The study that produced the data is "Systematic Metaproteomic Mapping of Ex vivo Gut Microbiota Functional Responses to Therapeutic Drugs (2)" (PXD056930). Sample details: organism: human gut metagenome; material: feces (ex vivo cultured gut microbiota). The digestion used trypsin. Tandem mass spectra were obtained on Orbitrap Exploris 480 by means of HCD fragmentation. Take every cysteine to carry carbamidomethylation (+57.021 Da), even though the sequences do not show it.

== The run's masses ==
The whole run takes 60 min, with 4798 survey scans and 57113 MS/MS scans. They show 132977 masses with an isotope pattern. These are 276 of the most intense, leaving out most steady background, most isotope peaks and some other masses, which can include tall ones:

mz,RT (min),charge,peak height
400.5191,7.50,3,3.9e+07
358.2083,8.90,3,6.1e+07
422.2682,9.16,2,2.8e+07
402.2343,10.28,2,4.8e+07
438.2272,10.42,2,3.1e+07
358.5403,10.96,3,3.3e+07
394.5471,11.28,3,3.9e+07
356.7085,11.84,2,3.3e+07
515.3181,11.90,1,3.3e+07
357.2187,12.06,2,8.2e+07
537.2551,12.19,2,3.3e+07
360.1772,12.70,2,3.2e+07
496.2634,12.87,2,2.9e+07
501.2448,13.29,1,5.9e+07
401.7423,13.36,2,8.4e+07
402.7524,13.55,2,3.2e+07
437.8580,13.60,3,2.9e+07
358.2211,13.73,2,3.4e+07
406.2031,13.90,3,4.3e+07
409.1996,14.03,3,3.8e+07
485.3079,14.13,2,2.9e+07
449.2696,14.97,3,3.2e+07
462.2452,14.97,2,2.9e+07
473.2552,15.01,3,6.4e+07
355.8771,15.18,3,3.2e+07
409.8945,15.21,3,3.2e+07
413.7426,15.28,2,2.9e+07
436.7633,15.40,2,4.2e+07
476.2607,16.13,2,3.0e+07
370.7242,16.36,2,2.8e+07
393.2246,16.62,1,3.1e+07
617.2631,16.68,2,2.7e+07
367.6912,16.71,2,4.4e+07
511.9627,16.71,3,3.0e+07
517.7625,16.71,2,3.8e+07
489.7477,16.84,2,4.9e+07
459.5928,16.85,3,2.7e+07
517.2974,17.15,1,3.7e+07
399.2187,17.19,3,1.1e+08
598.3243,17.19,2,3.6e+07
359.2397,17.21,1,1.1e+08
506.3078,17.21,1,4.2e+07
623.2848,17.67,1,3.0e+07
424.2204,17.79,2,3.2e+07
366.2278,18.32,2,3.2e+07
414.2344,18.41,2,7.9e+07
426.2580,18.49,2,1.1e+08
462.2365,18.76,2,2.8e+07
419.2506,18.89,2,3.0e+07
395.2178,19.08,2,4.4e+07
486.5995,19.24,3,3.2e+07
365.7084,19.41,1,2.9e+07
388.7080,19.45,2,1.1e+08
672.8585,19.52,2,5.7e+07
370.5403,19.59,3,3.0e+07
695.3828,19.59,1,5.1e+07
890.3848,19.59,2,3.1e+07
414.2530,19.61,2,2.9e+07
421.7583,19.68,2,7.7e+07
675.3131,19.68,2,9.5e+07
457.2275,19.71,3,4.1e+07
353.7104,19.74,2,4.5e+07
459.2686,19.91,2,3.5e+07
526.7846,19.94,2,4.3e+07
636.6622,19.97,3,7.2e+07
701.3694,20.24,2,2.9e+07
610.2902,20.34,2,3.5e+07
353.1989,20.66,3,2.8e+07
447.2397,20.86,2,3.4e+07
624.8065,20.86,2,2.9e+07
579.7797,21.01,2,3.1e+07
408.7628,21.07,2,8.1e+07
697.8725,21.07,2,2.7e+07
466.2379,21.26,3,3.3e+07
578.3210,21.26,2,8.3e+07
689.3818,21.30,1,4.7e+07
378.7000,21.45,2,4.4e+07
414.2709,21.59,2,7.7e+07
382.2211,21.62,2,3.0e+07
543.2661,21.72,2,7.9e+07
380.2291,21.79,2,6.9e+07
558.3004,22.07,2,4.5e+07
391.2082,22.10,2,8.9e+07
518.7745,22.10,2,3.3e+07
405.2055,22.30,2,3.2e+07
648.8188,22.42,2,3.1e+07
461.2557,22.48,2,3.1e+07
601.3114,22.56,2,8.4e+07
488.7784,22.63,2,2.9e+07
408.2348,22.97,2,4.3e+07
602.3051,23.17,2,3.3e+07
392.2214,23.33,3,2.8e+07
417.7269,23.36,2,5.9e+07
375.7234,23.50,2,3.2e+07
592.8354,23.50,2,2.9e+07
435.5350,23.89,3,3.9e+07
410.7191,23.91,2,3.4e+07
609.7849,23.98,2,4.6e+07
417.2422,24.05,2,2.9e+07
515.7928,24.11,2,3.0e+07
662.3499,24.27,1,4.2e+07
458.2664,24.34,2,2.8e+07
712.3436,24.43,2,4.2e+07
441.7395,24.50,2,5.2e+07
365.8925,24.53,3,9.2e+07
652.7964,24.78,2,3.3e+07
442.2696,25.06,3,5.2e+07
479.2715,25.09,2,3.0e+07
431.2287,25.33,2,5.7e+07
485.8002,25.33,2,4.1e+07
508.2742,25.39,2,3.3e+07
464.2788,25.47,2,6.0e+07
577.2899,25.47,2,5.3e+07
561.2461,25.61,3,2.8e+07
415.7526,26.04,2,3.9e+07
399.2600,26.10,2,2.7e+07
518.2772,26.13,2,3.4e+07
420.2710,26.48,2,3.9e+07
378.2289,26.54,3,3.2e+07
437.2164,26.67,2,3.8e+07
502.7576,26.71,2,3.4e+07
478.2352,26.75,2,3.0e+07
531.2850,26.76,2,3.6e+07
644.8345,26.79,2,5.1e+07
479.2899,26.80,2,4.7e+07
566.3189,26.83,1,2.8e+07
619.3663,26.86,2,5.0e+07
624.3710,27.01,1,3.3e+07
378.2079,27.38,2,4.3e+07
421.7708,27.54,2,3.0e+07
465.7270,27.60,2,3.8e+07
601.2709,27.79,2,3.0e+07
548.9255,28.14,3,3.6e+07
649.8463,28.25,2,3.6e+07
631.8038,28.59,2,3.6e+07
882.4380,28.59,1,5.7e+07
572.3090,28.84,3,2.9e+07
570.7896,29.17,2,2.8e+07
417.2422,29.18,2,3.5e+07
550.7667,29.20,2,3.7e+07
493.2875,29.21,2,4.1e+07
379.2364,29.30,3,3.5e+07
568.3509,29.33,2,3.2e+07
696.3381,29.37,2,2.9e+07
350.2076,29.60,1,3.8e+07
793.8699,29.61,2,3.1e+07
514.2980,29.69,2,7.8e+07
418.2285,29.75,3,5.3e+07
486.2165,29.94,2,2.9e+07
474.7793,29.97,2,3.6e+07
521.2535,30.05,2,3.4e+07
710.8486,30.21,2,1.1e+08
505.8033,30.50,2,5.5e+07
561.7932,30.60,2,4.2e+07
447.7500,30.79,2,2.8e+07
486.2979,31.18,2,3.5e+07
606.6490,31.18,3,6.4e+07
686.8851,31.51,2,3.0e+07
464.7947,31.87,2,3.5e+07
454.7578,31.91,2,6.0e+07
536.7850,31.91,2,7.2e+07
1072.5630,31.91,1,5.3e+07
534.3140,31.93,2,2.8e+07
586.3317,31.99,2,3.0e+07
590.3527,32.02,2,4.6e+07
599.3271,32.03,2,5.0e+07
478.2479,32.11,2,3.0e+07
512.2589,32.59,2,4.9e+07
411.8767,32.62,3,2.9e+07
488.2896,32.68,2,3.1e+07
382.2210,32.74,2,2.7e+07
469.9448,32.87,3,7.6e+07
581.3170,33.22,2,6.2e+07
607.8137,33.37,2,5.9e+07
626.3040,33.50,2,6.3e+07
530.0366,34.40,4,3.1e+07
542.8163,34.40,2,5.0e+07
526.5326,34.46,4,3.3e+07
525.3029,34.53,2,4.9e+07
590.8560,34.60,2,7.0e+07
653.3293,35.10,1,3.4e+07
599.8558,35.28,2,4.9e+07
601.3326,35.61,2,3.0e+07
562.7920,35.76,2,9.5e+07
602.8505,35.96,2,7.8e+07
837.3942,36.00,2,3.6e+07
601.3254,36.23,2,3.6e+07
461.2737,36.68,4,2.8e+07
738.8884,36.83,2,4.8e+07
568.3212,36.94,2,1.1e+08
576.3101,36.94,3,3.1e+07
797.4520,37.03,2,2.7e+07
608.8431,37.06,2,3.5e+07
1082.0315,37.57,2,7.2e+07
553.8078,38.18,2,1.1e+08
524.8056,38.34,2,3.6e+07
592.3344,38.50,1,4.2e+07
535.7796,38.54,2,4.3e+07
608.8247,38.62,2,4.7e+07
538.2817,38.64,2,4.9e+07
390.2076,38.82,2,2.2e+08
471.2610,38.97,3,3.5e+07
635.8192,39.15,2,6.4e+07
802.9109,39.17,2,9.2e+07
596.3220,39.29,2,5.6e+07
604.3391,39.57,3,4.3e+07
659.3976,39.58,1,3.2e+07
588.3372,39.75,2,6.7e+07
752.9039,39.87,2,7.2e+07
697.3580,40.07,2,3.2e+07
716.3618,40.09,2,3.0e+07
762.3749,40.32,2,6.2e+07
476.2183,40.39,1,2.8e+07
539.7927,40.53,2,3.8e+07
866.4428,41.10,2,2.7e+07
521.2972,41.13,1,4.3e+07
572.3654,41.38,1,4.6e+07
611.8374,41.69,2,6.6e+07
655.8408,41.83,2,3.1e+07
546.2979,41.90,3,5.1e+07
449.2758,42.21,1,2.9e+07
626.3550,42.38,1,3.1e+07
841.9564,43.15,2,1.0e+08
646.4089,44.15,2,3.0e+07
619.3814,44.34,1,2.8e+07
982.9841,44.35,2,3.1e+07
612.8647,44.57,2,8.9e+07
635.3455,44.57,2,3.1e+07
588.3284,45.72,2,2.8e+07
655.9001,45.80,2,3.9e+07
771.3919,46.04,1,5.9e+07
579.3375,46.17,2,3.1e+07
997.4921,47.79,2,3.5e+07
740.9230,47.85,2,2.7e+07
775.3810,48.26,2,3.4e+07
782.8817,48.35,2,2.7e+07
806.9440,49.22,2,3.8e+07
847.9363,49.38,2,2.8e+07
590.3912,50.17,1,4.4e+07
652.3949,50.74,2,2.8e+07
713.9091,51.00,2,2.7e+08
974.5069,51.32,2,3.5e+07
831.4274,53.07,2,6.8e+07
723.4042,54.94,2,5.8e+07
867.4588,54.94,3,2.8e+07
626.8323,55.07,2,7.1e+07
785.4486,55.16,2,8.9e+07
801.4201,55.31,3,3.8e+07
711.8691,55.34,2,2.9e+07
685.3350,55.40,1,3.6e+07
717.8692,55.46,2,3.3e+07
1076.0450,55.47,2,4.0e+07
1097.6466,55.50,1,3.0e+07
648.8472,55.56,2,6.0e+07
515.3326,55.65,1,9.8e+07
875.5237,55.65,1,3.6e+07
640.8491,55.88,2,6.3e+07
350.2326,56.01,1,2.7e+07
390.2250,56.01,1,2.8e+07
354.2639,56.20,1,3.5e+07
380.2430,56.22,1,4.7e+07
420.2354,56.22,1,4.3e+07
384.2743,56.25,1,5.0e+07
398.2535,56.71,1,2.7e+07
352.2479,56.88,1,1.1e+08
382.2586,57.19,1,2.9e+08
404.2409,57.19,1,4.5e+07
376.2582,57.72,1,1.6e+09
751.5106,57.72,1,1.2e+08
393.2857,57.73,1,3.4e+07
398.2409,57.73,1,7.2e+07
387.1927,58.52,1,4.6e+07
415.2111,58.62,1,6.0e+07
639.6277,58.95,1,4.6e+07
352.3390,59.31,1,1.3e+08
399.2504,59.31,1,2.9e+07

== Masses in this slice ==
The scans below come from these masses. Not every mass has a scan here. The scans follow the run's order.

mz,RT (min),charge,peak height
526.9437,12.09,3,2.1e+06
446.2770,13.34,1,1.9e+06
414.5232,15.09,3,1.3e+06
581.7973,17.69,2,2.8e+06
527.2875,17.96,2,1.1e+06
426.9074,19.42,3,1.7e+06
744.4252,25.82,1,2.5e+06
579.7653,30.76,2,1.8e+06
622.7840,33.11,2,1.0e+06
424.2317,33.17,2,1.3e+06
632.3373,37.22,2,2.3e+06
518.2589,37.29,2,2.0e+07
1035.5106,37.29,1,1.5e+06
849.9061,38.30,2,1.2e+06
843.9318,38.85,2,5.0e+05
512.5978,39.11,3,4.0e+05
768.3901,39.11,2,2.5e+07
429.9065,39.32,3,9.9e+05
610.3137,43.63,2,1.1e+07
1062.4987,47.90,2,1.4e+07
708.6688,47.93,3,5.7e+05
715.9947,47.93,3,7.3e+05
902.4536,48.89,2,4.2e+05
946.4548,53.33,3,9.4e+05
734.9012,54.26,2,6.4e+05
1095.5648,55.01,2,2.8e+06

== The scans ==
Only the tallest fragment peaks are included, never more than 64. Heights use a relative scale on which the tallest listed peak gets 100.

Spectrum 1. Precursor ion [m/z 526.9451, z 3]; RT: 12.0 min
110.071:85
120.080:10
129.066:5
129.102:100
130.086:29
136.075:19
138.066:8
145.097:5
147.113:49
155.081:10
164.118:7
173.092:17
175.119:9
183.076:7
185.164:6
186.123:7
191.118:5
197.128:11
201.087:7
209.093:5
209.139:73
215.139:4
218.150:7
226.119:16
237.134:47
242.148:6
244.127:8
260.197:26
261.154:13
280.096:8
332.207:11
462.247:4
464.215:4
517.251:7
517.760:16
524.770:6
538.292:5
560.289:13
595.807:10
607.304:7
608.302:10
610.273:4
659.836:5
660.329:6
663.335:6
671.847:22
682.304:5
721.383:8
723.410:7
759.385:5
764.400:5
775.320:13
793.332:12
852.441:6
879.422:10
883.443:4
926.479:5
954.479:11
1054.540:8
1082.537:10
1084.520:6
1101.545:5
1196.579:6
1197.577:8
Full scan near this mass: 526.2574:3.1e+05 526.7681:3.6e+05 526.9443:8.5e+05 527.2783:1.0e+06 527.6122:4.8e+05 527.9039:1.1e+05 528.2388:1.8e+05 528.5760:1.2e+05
Match: HVLQGERPMAAQNK
Estimated confidence: 0.99
Interpreted peaks: y1 at 147.113, y2 at 261.154, y7 at 759.385, y10 at 1101.545, y12++ at 671.847, y13++ at 721.383, b2 at 237.134, b9++ at 524.770, b10++ at 560.289, b11++ at 595.807, b12++ at 659.836, y1-H2O at 129.102, y1-NH3 at 130.086, y2-NH3 at 244.127, y10-NH3 at 1084.520, y12-NH3++ at 663.335, b3-H2O at 332.207, a2 at 209.139, internal LQ at 242.148, H immonium at 110.071

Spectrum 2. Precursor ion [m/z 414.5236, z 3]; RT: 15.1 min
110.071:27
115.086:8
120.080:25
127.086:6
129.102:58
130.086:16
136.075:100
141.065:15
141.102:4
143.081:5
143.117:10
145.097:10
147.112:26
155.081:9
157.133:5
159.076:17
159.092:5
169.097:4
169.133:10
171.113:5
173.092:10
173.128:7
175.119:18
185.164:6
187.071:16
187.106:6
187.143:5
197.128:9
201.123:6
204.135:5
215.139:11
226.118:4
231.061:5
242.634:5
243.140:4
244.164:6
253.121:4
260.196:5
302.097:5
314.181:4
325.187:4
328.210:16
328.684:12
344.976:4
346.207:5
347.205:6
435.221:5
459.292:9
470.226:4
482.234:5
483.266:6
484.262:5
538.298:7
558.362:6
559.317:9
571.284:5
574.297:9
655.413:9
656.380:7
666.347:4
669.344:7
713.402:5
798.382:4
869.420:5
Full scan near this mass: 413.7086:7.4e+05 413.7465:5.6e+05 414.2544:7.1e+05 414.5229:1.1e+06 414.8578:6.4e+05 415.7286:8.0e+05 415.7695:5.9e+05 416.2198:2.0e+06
Match: ADDAAEWHAAGK
Estimated confidence: 0.99
Interpreted peaks: y1 at 147.112, y2 at 204.135, y4 at 346.207, y5 at 483.266, y6 at 669.344, y7 at 798.382, y8 at 869.420, b2 at 187.071, b3 at 302.097, y1-H2O at 129.102, y1-NH3 at 130.086, y2-NH3 at 187.106, a2 at 159.076, H immonium at 110.071, W immonium at 159.092

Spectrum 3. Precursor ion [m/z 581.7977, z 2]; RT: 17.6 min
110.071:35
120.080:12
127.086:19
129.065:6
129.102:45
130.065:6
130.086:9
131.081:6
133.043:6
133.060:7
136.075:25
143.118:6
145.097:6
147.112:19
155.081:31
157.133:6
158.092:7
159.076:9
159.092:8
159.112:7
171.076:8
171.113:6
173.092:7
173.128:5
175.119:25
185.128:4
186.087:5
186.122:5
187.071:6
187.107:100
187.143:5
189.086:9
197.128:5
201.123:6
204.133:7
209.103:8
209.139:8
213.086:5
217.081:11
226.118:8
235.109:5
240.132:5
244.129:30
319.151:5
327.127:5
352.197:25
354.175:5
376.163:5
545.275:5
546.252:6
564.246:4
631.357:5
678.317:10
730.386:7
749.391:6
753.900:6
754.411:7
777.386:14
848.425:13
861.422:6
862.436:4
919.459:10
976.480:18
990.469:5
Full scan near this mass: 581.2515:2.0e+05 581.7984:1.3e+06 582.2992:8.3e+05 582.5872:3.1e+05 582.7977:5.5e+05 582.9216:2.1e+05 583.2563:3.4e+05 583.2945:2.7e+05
Match: TLHPDNVAAGPA
Estimated confidence: 0.99
Interpreted peaks: y2 at 187.107, y3 at 244.129, b3 at 352.197, b6 at 678.317, b7 at 777.386, b8 at 848.425, b9 at 919.459, b10 at 976.480, y3-H2O at 226.118, b2-H2O at 197.128, a2 at 187.143, a7 at 749.391, internal PDN at 327.127, H immonium at 110.071

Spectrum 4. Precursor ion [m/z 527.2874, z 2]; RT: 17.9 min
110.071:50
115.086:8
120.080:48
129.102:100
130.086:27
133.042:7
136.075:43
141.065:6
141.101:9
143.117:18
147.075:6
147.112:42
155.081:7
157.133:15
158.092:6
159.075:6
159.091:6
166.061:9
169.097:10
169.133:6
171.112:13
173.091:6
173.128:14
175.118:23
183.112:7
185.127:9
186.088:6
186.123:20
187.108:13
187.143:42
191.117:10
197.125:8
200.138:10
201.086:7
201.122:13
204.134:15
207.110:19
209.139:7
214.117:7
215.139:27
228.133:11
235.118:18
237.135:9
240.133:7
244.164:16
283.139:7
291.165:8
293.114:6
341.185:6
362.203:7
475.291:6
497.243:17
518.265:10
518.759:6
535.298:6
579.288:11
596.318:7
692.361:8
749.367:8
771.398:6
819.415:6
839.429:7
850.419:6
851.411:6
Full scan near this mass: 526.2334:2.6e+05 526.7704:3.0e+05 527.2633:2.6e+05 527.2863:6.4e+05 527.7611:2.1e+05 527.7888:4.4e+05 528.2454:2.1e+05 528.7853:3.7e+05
Match: GGLDHVIASGK
Estimated confidence: 0.99
Interpreted peaks: y1 at 147.112, y2 at 204.134, y3 at 291.165, y4 at 362.203, y5 at 475.291, b3 at 228.133, b6 at 579.288, y1-H2O at 129.102, y1-NH3 at 130.086, y2-H2O at 186.123, y2-NH3 at 187.108, a3 at 200.138, H immonium at 110.071

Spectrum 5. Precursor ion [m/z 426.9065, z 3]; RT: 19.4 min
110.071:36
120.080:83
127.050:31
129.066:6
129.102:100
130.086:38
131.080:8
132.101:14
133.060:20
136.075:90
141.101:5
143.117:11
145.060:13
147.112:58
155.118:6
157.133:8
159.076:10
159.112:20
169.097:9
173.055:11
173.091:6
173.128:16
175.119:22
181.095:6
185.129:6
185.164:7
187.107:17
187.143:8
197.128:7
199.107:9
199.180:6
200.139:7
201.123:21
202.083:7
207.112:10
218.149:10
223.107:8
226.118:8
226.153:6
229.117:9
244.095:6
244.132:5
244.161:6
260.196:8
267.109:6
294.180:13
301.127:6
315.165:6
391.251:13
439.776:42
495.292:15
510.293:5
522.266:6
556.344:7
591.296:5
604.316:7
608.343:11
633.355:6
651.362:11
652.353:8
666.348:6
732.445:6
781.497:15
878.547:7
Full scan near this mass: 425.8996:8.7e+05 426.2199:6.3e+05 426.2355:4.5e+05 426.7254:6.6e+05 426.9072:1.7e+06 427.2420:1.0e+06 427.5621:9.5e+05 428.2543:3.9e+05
Match: GDVEPPKGAPALK
Estimated confidence: 0.99
Interpreted peaks: y1 at 147.112, y2 at 260.196, y6 at 556.344, y8 at 781.497, y8++ at 391.251, y9 at 878.547, y9++ at 439.776, b2 at 173.055, y1-H2O at 129.102, y1-NH3 at 130.086, y10-H2O++ at 495.292, a2 at 145.060, a3 at 244.132, internal GAP at 226.118

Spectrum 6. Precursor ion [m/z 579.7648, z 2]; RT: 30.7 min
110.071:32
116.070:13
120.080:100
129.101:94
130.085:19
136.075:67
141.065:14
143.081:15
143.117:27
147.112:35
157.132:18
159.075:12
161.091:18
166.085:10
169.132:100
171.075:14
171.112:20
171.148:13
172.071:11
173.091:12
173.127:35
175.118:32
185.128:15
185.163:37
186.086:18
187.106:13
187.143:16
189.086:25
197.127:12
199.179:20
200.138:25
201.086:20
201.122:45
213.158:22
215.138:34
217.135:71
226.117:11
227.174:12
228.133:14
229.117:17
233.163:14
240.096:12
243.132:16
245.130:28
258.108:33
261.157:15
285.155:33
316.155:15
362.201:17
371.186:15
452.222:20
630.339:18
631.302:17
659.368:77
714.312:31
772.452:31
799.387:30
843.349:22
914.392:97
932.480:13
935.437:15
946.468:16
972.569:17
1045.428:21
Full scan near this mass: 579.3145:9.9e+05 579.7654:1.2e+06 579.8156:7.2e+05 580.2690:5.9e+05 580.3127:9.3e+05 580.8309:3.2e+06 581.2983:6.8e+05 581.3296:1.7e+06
Match: LMAEFDNYR
Estimated confidence: 0.99
Interpreted peaks: y1 at 175.118, y3 at 452.222, y5 at 714.312, y6 at 843.349, y7 at 914.392, y8 at 1045.428, b2 at 245.130, a2 at 217.135, F immonium at 120.080, Y immonium at 136.075

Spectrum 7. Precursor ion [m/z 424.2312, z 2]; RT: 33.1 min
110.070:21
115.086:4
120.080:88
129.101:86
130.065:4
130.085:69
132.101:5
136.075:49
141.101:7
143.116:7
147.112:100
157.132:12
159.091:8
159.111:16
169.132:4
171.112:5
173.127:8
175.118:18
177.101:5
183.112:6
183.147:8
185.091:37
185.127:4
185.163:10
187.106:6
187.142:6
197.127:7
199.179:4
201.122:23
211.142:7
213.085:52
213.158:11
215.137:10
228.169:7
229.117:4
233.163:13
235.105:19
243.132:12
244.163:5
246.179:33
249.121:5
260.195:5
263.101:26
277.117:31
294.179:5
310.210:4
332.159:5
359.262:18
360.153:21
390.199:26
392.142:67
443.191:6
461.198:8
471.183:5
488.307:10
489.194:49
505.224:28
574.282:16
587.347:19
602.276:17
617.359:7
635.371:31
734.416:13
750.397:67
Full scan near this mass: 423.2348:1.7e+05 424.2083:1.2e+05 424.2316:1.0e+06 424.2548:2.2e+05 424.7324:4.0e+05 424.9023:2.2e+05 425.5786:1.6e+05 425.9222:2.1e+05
Match: PDFELVK
Estimated confidence: 0.99
Interpreted peaks: y1 at 147.112, y2 at 246.179, y3 at 359.262, y4 at 488.307, y5 at 635.371, y6 at 750.397, b2 at 213.085, b3 at 360.153, b4 at 489.194, b5 at 602.276, y1-H2O at 129.101, y1-NH3 at 130.085, y2-H2O at 228.169, y5-H2O at 617.359, b4-H2O at 471.183, a2 at 185.091, a3 at 332.159, a4 at 461.198, a5 at 574.282, internal LV-CO at 185.163, internal LV at 213.158, internal EL-CO at 215.137, internal DF-CO at 235.105, internal EL at 243.132, internal FE-CO at 249.121, internal DF at 263.101, internal FE at 277.117, internal FEL at 390.199, internal DFE at 392.142, internal DFEL at 505.224, F immonium at 120.080

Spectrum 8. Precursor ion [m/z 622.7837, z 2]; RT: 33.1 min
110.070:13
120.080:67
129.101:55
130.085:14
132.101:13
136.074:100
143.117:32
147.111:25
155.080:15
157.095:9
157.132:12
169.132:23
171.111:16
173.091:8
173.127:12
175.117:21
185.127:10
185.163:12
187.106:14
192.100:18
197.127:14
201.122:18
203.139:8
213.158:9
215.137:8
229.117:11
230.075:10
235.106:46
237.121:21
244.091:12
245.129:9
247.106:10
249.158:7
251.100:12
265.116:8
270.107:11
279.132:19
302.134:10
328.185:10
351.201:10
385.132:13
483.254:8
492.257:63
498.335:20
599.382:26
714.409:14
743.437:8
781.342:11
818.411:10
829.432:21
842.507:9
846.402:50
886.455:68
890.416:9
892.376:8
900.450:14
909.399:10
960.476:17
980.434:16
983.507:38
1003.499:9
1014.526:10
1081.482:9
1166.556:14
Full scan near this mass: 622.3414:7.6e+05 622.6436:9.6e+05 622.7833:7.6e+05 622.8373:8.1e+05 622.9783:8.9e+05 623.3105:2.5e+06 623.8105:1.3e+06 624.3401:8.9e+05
Match: YTAQDWEGFK
Estimated confidence: 0.99
Interpreted peaks: y1 at 147.111, y3 at 351.201, y6 at 781.342, y7 at 909.399, y8 at 980.434, y9 at 1081.482, b2 at 265.116, y1-H2O at 129.101, y1-NH3 at 130.085, y7-NH3 at 892.376, b2-H2O at 247.106, a2 at 237.121, F immonium at 120.080, Y immonium at 136.074

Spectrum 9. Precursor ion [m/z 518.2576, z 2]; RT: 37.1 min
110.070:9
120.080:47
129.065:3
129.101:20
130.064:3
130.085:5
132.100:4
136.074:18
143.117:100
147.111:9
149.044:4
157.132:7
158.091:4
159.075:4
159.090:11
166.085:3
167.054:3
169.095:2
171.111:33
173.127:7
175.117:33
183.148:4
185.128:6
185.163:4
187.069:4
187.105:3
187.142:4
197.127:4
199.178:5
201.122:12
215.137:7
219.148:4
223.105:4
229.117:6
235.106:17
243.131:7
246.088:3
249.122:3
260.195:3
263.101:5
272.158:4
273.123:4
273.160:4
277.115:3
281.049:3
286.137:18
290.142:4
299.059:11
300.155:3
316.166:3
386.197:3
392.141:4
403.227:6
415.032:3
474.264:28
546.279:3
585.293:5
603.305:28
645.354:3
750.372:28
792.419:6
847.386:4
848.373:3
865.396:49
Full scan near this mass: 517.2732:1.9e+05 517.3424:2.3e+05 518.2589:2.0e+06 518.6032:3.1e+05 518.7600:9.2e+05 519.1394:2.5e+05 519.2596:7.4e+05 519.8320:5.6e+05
Match: GLDFEALDR
Estimated confidence: 0.99
Interpreted peaks: y1 at 175.117, y2 at 290.142, y3 at 403.227, y4 at 474.264, y5 at 603.305, y6 at 750.372, y7 at 865.396, b2 at 171.111, b3 at 286.137, y1-NH3 at 158.091, y3-NH3 at 386.197, y5-H2O at 585.293, y7-H2O at 847.386, y7-NH3 at 848.373, a2 at 143.117, internal AL-CO at 157.132, internal AL at 185.128, internal LD-CO at 201.122, internal LD at 229.117, internal DF-CO at 235.106, internal FE-CO at 249.122, internal DF at 263.101, internal FE at 277.115, internal ALD at 300.155, internal DFE at 392.141, F immonium at 120.080

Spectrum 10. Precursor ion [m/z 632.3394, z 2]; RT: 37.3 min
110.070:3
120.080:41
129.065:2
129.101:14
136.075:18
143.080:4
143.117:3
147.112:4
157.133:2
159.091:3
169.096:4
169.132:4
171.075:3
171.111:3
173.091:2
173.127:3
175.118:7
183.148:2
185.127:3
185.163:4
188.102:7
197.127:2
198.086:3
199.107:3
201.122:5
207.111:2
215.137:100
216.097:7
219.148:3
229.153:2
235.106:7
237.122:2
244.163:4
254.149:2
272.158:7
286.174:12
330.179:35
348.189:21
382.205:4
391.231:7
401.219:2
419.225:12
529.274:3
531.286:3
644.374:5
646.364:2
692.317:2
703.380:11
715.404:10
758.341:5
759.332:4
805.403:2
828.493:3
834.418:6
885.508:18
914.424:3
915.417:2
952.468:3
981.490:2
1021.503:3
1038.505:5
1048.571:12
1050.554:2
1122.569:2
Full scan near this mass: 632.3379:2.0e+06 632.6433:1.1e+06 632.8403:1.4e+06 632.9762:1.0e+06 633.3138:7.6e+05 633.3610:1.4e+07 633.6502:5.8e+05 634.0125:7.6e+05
Match: NTYGLALNLER
Estimated confidence: 0.99
Interpreted peaks: y1 at 175.118, y4 at 531.286, y5 at 644.374, y6 at 715.404, y7 at 828.493, y8 at 885.508, y9 at 1048.571, b2 at 216.097, b2-H2O at 198.086, a2 at 188.102, Y immonium at 136.075

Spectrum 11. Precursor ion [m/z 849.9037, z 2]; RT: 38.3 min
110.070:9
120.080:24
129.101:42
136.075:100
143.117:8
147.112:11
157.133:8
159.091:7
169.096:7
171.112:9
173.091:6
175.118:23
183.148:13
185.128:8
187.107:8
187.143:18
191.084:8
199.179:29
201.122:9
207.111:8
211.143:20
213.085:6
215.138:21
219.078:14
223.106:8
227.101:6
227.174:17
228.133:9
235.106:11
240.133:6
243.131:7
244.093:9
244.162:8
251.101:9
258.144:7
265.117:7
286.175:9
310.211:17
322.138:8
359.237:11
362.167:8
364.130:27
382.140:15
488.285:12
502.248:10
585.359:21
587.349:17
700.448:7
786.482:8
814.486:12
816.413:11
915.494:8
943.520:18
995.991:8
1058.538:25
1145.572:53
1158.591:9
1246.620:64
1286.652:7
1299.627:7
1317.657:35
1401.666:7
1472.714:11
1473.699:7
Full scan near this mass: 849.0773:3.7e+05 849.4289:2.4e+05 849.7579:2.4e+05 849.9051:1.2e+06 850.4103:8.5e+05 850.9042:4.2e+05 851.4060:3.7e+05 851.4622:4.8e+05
Match: MSYATSDENIVEAIR
Estimated confidence: 0.99
Interpreted peaks: y1 at 175.118, y3 at 359.237, y4 at 488.285, y5 at 587.349, y7 at 814.486, y8 at 943.520, y9 at 1058.538, y10 at 1145.572, y11 at 1246.620, y12 at 1317.657, b2 at 219.078, b3 at 382.140, y12-H2O at 1299.627, b3-H2O at 364.130, a2 at 191.084, internal AI-CO at 157.133, internal AT at 173.091, internal AI at 185.128, internal YA-CO at 207.111, internal SY-CO at 223.106, internal NI at 228.133, internal YA at 235.106, internal EN at 244.093, internal SY at 251.101, internal SYA at 322.138, Y immonium at 136.075

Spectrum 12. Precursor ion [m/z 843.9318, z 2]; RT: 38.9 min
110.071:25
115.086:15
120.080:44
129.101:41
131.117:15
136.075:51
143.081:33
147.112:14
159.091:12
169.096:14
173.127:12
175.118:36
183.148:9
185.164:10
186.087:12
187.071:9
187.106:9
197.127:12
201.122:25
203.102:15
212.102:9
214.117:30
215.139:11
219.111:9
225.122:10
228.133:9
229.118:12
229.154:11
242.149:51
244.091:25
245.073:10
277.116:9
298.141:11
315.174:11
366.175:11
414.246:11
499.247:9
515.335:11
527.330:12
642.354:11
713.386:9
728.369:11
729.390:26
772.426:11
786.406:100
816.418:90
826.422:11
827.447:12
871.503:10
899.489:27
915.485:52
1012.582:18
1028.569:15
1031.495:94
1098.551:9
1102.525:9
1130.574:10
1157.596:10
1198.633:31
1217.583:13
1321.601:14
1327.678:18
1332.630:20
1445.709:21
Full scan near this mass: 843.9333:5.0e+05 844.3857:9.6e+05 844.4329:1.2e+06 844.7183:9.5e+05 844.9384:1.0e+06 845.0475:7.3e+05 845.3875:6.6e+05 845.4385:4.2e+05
Match: LQIDSVPESLDEVSR
Estimated confidence: 0.90
Interpreted peaks: y1 at 175.118, y9 at 1031.495, y10 at 1130.574, y11 at 1217.583, y12 at 1332.630, y13 at 1445.709, b2 at 242.149, b2-NH3 at 225.122

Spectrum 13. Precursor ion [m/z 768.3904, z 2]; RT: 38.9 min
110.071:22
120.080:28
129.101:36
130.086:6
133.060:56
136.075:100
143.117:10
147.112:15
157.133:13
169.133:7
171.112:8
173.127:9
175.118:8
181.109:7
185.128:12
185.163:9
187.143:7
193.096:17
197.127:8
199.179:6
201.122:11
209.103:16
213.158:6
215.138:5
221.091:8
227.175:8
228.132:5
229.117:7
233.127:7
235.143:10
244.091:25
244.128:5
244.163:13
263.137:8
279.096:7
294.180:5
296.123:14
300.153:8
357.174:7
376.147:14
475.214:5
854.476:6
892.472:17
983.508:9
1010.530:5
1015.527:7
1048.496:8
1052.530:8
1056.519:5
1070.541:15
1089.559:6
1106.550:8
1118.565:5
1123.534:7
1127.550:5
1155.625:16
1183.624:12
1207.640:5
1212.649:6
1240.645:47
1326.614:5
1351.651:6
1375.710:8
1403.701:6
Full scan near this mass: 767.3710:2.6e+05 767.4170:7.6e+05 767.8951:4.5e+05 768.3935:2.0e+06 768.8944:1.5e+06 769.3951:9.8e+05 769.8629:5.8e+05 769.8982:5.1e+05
Match: LADIGRVEESLGYN
Estimated confidence: 0.99
Interpreted peaks: y1 at 133.060, y2 at 296.123, y10 at 1123.534, y12 at 1351.651, b2 at 185.128, b3 at 300.153, b8 at 854.476, b9 at 983.508, b10 at 1070.541, b11 at 1183.624, b12 at 1240.645, b13 at 1403.701, y2-NH3 at 279.096, y9-H2O at 1048.496, b10-H2O at 1052.530, a2 at 157.133, a11 at 1155.625, a12 at 1212.649, a13 at 1375.710, internal IG-CO at 143.117, internal IG at 171.112, internal SL-CO at 173.127, internal GY-CO at 193.096, internal SL at 201.122, internal GY at 221.091, internal DI at 229.117, internal ADIG at 357.174, Y immonium at 136.075

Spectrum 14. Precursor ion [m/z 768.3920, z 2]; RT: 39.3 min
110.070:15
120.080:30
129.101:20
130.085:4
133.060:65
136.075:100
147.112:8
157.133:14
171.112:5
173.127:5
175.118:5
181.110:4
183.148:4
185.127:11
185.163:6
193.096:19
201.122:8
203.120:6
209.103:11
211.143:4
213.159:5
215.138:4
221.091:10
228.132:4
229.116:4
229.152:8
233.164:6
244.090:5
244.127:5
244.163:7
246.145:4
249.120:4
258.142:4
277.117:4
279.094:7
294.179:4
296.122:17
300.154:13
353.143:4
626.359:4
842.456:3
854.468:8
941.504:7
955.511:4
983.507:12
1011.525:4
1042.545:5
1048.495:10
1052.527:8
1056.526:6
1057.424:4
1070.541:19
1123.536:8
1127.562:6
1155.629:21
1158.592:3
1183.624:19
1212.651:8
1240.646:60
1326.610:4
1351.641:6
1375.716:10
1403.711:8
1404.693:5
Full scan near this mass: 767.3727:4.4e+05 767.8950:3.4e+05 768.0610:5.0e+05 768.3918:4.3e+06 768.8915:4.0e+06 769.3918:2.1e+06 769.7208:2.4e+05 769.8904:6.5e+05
Same precursor as scan 13 and at about the same time. The peaks in common include that scan's b10, b11, b12, b13, y1, y2, y10 and y12.
Match: LADIGRVEESLGYN
Estimated confidence: 0.99
Interpreted peaks: y1 at 133.060, y2 at 296.122, y3 at 353.143, y10 at 1123.536, y12 at 1351.641, b2 at 185.127, b3 at 300.154, b6 at 626.359, b8 at 854.468, b9 at 983.507, b10 at 1070.541, b11 at 1183.624, b12 at 1240.646, b13 at 1403.711, y2-NH3 at 279.094, y9-H2O at 1048.495, b10-H2O at 1052.527, a2 at 157.133, a9 at 955.511, a10 at 1042.545, a11 at 1155.629, a12 at 1212.651, a13 at 1375.716, internal IG at 171.112, internal SL-CO at 173.127, internal GY-CO at 193.096, internal SL at 201.122, internal GY at 221.091, internal DI at 229.116, internal SLG at 258.142, Y immonium at 136.075

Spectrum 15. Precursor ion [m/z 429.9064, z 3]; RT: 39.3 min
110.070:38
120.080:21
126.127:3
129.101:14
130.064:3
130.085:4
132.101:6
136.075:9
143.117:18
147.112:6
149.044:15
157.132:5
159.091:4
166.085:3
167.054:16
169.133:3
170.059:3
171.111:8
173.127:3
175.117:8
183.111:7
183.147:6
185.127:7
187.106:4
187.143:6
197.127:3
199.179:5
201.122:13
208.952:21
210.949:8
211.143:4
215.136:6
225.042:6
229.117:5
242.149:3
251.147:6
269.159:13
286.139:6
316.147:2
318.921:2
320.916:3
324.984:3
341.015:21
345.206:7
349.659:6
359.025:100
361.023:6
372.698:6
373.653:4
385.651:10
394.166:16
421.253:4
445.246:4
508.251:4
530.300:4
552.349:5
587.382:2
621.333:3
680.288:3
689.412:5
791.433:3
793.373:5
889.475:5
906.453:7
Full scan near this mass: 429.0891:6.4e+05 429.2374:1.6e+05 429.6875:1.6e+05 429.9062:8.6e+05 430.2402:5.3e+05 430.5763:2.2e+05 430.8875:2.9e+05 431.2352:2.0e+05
Match: LDGLAEHGIIHL
Estimated confidence: 0.99
Interpreted peaks: y1 at 132.101, y2 at 269.159, y5 at 552.349, y6 at 689.412, y6++ at 345.206, y8 at 889.475, y8++ at 445.246, y10++ at 530.300, b2 at 229.117, b3 at 286.139, b8 at 793.373, b9 at 906.453, y2-H2O at 251.147, a2 at 201.122, internal GLA at 242.149, internal HGII at 421.253, H immonium at 110.070

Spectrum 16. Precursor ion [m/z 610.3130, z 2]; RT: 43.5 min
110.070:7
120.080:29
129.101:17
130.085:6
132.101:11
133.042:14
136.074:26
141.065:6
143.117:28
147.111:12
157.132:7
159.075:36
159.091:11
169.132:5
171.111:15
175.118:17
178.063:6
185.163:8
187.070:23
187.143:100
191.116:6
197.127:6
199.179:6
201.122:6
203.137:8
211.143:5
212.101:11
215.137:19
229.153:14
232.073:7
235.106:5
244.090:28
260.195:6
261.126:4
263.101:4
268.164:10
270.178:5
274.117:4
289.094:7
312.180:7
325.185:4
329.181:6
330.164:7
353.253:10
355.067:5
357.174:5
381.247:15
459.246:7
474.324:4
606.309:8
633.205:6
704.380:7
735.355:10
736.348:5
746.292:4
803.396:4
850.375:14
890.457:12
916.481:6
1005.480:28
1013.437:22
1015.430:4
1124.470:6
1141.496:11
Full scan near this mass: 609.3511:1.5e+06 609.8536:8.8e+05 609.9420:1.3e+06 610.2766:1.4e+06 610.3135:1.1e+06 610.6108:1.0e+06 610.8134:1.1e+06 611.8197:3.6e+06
Match: TLDWDDTLLK
Estimated confidence: 0.99
Interpreted peaks: y1 at 147.111, y2 at 260.195, y4 at 474.324, y6 at 704.380, y7 at 890.457, y8 at 1005.480, b2 at 215.137, b3 at 330.164, b6 at 746.292, y1-H2O at 129.101, y1-NH3 at 130.085, b2-H2O at 197.127, a2 at 187.143, W immonium at 159.091
Likely interfering peptide: DAGIVACQYDEFFHR, 3+, precursor 609.94. Ions: y1 at 175.118, b2 at 187.070, b3 at 244.090, b4 at 357.174, y3 at 459.246, y4 at 606.309, y5 at 735.355, y6 at 850.375, y7 at 1013.437, y8 at 1141.496

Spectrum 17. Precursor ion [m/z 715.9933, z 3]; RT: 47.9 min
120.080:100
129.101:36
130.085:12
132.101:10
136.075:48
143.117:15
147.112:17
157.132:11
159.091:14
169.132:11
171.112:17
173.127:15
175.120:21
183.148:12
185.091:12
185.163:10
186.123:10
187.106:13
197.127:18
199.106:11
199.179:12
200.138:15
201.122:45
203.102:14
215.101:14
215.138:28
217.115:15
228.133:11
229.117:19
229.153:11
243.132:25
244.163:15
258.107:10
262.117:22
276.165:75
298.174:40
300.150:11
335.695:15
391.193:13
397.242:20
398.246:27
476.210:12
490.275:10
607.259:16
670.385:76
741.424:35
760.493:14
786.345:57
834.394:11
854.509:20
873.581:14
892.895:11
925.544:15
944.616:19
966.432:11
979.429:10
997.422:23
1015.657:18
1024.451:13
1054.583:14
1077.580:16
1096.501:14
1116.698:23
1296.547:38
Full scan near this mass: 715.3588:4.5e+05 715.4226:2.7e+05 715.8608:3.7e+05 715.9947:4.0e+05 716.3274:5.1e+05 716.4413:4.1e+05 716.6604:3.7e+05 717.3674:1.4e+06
Match: VDFNVPLDENFNITDDTR with a sodium ion in place of a proton (+21.982 Da); the site is not settled
Estimated confidence: 0.90
Interpreted peaks: y1 at 175.120, y2 at 276.165, y3 at 391.193, y5 at 607.259, y7 at 834.394, y13++ at 786.345, y15++ at 892.895, y16++ at 966.432, b2 at 215.101, b4 at 476.210, a2 at 187.106, F immonium at 120.080

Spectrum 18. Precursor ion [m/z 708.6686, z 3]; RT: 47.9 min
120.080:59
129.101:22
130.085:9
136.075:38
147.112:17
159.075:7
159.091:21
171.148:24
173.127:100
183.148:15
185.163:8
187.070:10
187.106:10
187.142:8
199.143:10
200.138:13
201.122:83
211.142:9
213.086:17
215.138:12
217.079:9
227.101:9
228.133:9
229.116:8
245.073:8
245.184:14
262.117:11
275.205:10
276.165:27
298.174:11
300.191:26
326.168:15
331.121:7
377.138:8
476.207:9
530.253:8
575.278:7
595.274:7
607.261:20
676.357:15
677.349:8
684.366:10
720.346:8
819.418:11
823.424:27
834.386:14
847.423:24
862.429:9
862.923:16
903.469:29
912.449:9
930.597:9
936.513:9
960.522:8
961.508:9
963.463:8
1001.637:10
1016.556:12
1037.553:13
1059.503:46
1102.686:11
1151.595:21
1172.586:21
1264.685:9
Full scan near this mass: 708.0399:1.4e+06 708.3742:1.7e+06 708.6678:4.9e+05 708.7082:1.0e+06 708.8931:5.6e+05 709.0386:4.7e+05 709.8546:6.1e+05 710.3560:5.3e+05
Compared with scan 17, this peptide measures about 21.97 Da lighter. Recurring here: scan 17's b4, y2, y5 and y7.
Match: VDFNVPLDENFNITDDTR
Estimated confidence: 0.90
Interpreted peaks: y2 at 276.165, y5 at 607.261, y6 at 720.346, y7 at 834.386, b4 at 476.207, b5 at 575.278, a2 at 187.106, F immonium at 120.080

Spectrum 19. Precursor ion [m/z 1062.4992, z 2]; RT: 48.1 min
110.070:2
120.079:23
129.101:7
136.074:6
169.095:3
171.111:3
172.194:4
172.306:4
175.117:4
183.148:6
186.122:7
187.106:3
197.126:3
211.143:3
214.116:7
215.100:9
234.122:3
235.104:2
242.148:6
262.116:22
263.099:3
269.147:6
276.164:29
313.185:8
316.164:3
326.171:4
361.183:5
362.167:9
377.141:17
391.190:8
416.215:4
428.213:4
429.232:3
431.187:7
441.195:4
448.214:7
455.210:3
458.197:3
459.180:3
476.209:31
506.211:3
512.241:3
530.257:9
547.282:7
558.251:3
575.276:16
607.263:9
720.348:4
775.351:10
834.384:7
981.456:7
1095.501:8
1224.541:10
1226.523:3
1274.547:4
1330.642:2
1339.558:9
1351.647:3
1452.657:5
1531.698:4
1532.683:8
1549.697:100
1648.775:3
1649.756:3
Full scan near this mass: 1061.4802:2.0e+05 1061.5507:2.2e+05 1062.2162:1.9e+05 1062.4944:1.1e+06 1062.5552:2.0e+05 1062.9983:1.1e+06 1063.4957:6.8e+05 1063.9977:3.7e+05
Same neutral mass as scan 18, at another charge and at about the same time. Shared peaks include scan 18's b4, b5, y2, y5, y6 and y7.
Match: VDFNVPLDENFNITDDTR
Estimated confidence: 0.99
Interpreted peaks: y1 at 175.117, y2 at 276.164, y3 at 391.190, y4 at 506.211, y5 at 607.263, y6 at 720.348, y7 at 834.384, y8 at 981.456, y9 at 1095.501, y10 at 1224.541, y11 at 1339.558, y12 at 1452.657, y13 at 1549.697, y13++ at 775.351, y14 at 1648.775, b2 at 215.100, b3 at 362.167, b4 at 476.209, b5 at 575.276, y13-H2O at 1531.698, y13-NH3 at 1532.683, b4-H2O at 458.197, b4-NH3 at 459.180, b5-NH3 at 558.251, a2 at 187.106, a4 at 448.214, a5 at 547.282, internal PL-CO at 183.148, internal NV-CO at 186.122, internal VP at 197.126, internal PL at 211.143, internal NV at 214.116, internal FN-CO at 234.122, internal DF-CO at 235.104, internal FN at 262.116, internal DF at 263.099, internal FNV at 361.183, internal DFN at 377.141, internal PLDE at 455.210, F immonium at 120.079

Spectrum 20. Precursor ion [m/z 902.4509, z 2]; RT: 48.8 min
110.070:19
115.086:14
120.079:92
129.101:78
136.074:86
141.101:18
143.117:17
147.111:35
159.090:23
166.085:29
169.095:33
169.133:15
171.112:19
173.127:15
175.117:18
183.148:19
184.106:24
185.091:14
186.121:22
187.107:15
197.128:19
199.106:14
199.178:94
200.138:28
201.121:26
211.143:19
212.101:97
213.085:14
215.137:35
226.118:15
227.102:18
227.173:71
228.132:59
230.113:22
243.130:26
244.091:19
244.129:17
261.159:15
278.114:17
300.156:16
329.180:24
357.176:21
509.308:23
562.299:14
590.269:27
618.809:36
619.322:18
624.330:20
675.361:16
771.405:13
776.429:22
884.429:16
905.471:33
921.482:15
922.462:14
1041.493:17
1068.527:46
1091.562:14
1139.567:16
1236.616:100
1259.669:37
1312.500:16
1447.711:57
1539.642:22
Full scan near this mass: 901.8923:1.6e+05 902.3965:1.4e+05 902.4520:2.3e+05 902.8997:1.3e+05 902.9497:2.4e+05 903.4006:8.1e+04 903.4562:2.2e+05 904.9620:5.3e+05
Match: GGIEPNPAYETLMNAVK
Estimated confidence: 0.99
Interpreted peaks: y1 at 147.111, y5 at 562.299, y7 at 776.429, y8 at 905.471, y9 at 1068.527, y10 at 1139.567, y11 at 1236.616, y11++ at 618.809, y13 at 1447.711, b3 at 228.132, b4 at 357.176, y1-H2O at 129.101, a3 at 200.138, a4 at 329.180, Y immonium at 136.074

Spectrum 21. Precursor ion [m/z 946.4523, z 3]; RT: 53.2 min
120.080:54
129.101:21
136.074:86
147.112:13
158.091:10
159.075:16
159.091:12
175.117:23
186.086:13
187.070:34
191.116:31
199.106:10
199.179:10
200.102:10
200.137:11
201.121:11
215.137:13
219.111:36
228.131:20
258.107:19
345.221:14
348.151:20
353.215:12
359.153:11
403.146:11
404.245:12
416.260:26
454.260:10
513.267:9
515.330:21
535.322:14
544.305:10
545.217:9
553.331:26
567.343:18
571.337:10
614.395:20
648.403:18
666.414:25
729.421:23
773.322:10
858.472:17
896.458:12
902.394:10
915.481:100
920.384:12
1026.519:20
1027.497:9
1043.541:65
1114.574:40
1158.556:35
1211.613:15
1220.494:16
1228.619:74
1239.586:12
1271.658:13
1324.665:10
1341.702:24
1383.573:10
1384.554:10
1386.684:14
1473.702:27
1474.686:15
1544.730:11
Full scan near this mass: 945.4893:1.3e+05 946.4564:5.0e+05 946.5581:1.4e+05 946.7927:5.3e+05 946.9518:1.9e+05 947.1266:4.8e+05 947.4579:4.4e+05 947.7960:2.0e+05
Match: unidentified

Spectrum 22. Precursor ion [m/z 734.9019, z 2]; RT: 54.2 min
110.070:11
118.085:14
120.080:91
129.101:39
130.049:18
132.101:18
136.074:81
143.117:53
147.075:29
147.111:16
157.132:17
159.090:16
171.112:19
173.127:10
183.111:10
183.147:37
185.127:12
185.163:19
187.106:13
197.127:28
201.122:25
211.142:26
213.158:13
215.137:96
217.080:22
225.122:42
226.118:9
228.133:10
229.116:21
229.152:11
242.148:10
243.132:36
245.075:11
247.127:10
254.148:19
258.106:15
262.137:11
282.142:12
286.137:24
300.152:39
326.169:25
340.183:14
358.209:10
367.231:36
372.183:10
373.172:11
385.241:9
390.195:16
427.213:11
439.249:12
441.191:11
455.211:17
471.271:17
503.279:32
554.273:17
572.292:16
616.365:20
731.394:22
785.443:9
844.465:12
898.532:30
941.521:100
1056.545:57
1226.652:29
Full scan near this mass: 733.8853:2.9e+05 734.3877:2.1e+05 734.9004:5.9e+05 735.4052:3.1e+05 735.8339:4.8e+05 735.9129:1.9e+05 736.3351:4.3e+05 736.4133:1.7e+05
Match: ELGIDPLDILQDK
Estimated confidence: 0.99
Interpreted peaks: y1 at 147.111, y2 at 262.137, y3 at 390.195, y4 at 503.279, y5 at 616.365, y6 at 731.394, y7 at 844.465, y8 at 941.521, y8++ at 471.271, y9 at 1056.545, y11 at 1226.652, b2 at 243.132, b3 at 300.152, y1-H2O at 129.101, y3-H2O at 372.183, y3-NH3 at 373.172, b2-H2O at 225.122, b3-H2O at 282.142, a2 at 215.137, internal GID at 286.137, internal IDP at 326.169, internal IDPL at 439.249, internal DPLD at 441.191

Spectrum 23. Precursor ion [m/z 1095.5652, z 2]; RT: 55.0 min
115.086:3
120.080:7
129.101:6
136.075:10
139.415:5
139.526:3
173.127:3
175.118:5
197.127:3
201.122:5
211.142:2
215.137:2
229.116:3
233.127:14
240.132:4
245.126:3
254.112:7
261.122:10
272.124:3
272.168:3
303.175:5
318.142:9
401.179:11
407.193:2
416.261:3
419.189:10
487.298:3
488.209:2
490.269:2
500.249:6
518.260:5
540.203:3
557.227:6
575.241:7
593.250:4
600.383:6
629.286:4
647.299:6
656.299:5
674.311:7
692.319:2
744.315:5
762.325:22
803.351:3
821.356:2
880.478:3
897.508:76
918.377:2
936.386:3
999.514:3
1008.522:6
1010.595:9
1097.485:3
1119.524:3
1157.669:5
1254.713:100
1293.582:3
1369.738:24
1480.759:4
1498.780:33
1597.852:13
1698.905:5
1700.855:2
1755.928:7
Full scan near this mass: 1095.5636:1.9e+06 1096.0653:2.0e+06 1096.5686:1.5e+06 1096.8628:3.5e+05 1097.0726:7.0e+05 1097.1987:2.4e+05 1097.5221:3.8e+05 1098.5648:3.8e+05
Match: SSPYGTVEDPFIPAELALGAR
Estimated confidence: 0.90
Interpreted peaks: y1 at 175.118, y3 at 303.175, y4 at 416.261, y5 at 487.298, y6 at 600.383, y9 at 897.508, y10 at 1010.595, y11 at 1157.669, y12 at 1254.713, y13 at 1369.738, y14 at 1498.780, y15 at 1597.852, y16 at 1698.905, y17 at 1755.928, y19++ at 1008.522, b3 at 272.124, b6 at 593.250, b7 at 692.319, b8 at 821.356, b9 at 936.386, b12 at 1293.582, y9-NH3 at 880.478, y14-H2O at 1480.759, y19-H2O++ at 999.514, b3-H2O at 254.112, b6-H2O at 575.241, b7-H2O at 674.311, b8-H2O at 803.351, b9-H2O at 918.377, internal TV-CO at 173.127, internal TV at 201.122, internal IP at 211.142, internal VE at 229.116, internal PY-CO at 233.127, internal PF at 245.126, internal PY at 261.122, internal PYG at 318.142, internal PYGT at 419.189, internal PYGTV at 518.260, internal PYGTVE at 647.299, F immonium at 120.080, Y immonium at 136.075

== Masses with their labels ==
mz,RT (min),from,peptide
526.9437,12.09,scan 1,HVLQGERPMAAQNK
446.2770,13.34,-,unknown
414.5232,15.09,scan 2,ADDAAEWHAAGK
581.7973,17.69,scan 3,TLHPDNVAAGPA
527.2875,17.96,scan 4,GGLDHVIASGK
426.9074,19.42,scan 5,GDVEPPKGAPALK
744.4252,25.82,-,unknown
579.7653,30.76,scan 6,LMAEFDNYR
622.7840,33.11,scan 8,YTAQDWEGFK
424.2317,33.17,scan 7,PDFELVK
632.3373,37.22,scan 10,NTYGLALNLER
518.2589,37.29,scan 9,GLDFEALDR
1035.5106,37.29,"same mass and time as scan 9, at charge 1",GLDFEALDR
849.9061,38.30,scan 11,MSYATSDENIVEAIR
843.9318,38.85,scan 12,LQIDSVPESLDEVSR
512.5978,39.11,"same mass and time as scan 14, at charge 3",LADIGRVEESLGYN
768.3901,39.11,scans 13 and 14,LADIGRVEESLGYN
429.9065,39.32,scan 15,LDGLAEHGIIHL
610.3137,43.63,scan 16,TLDWDDTLLK
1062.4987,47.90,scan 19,VDFNVPLDENFNITDDTR
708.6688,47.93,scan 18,VDFNVPLDENFNITDDTR
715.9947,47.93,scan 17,"VDFNVPLDENFNITDDTR, carrying a sodium ion in place of a proton (+21.982 Da) at an undetermined site"
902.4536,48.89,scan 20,GGIEPNPAYETLMNAVK
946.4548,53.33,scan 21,unknown
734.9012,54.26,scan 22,ELGIDPLDILQDK
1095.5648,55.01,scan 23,SSPYGTVEDPFIPAELALGAR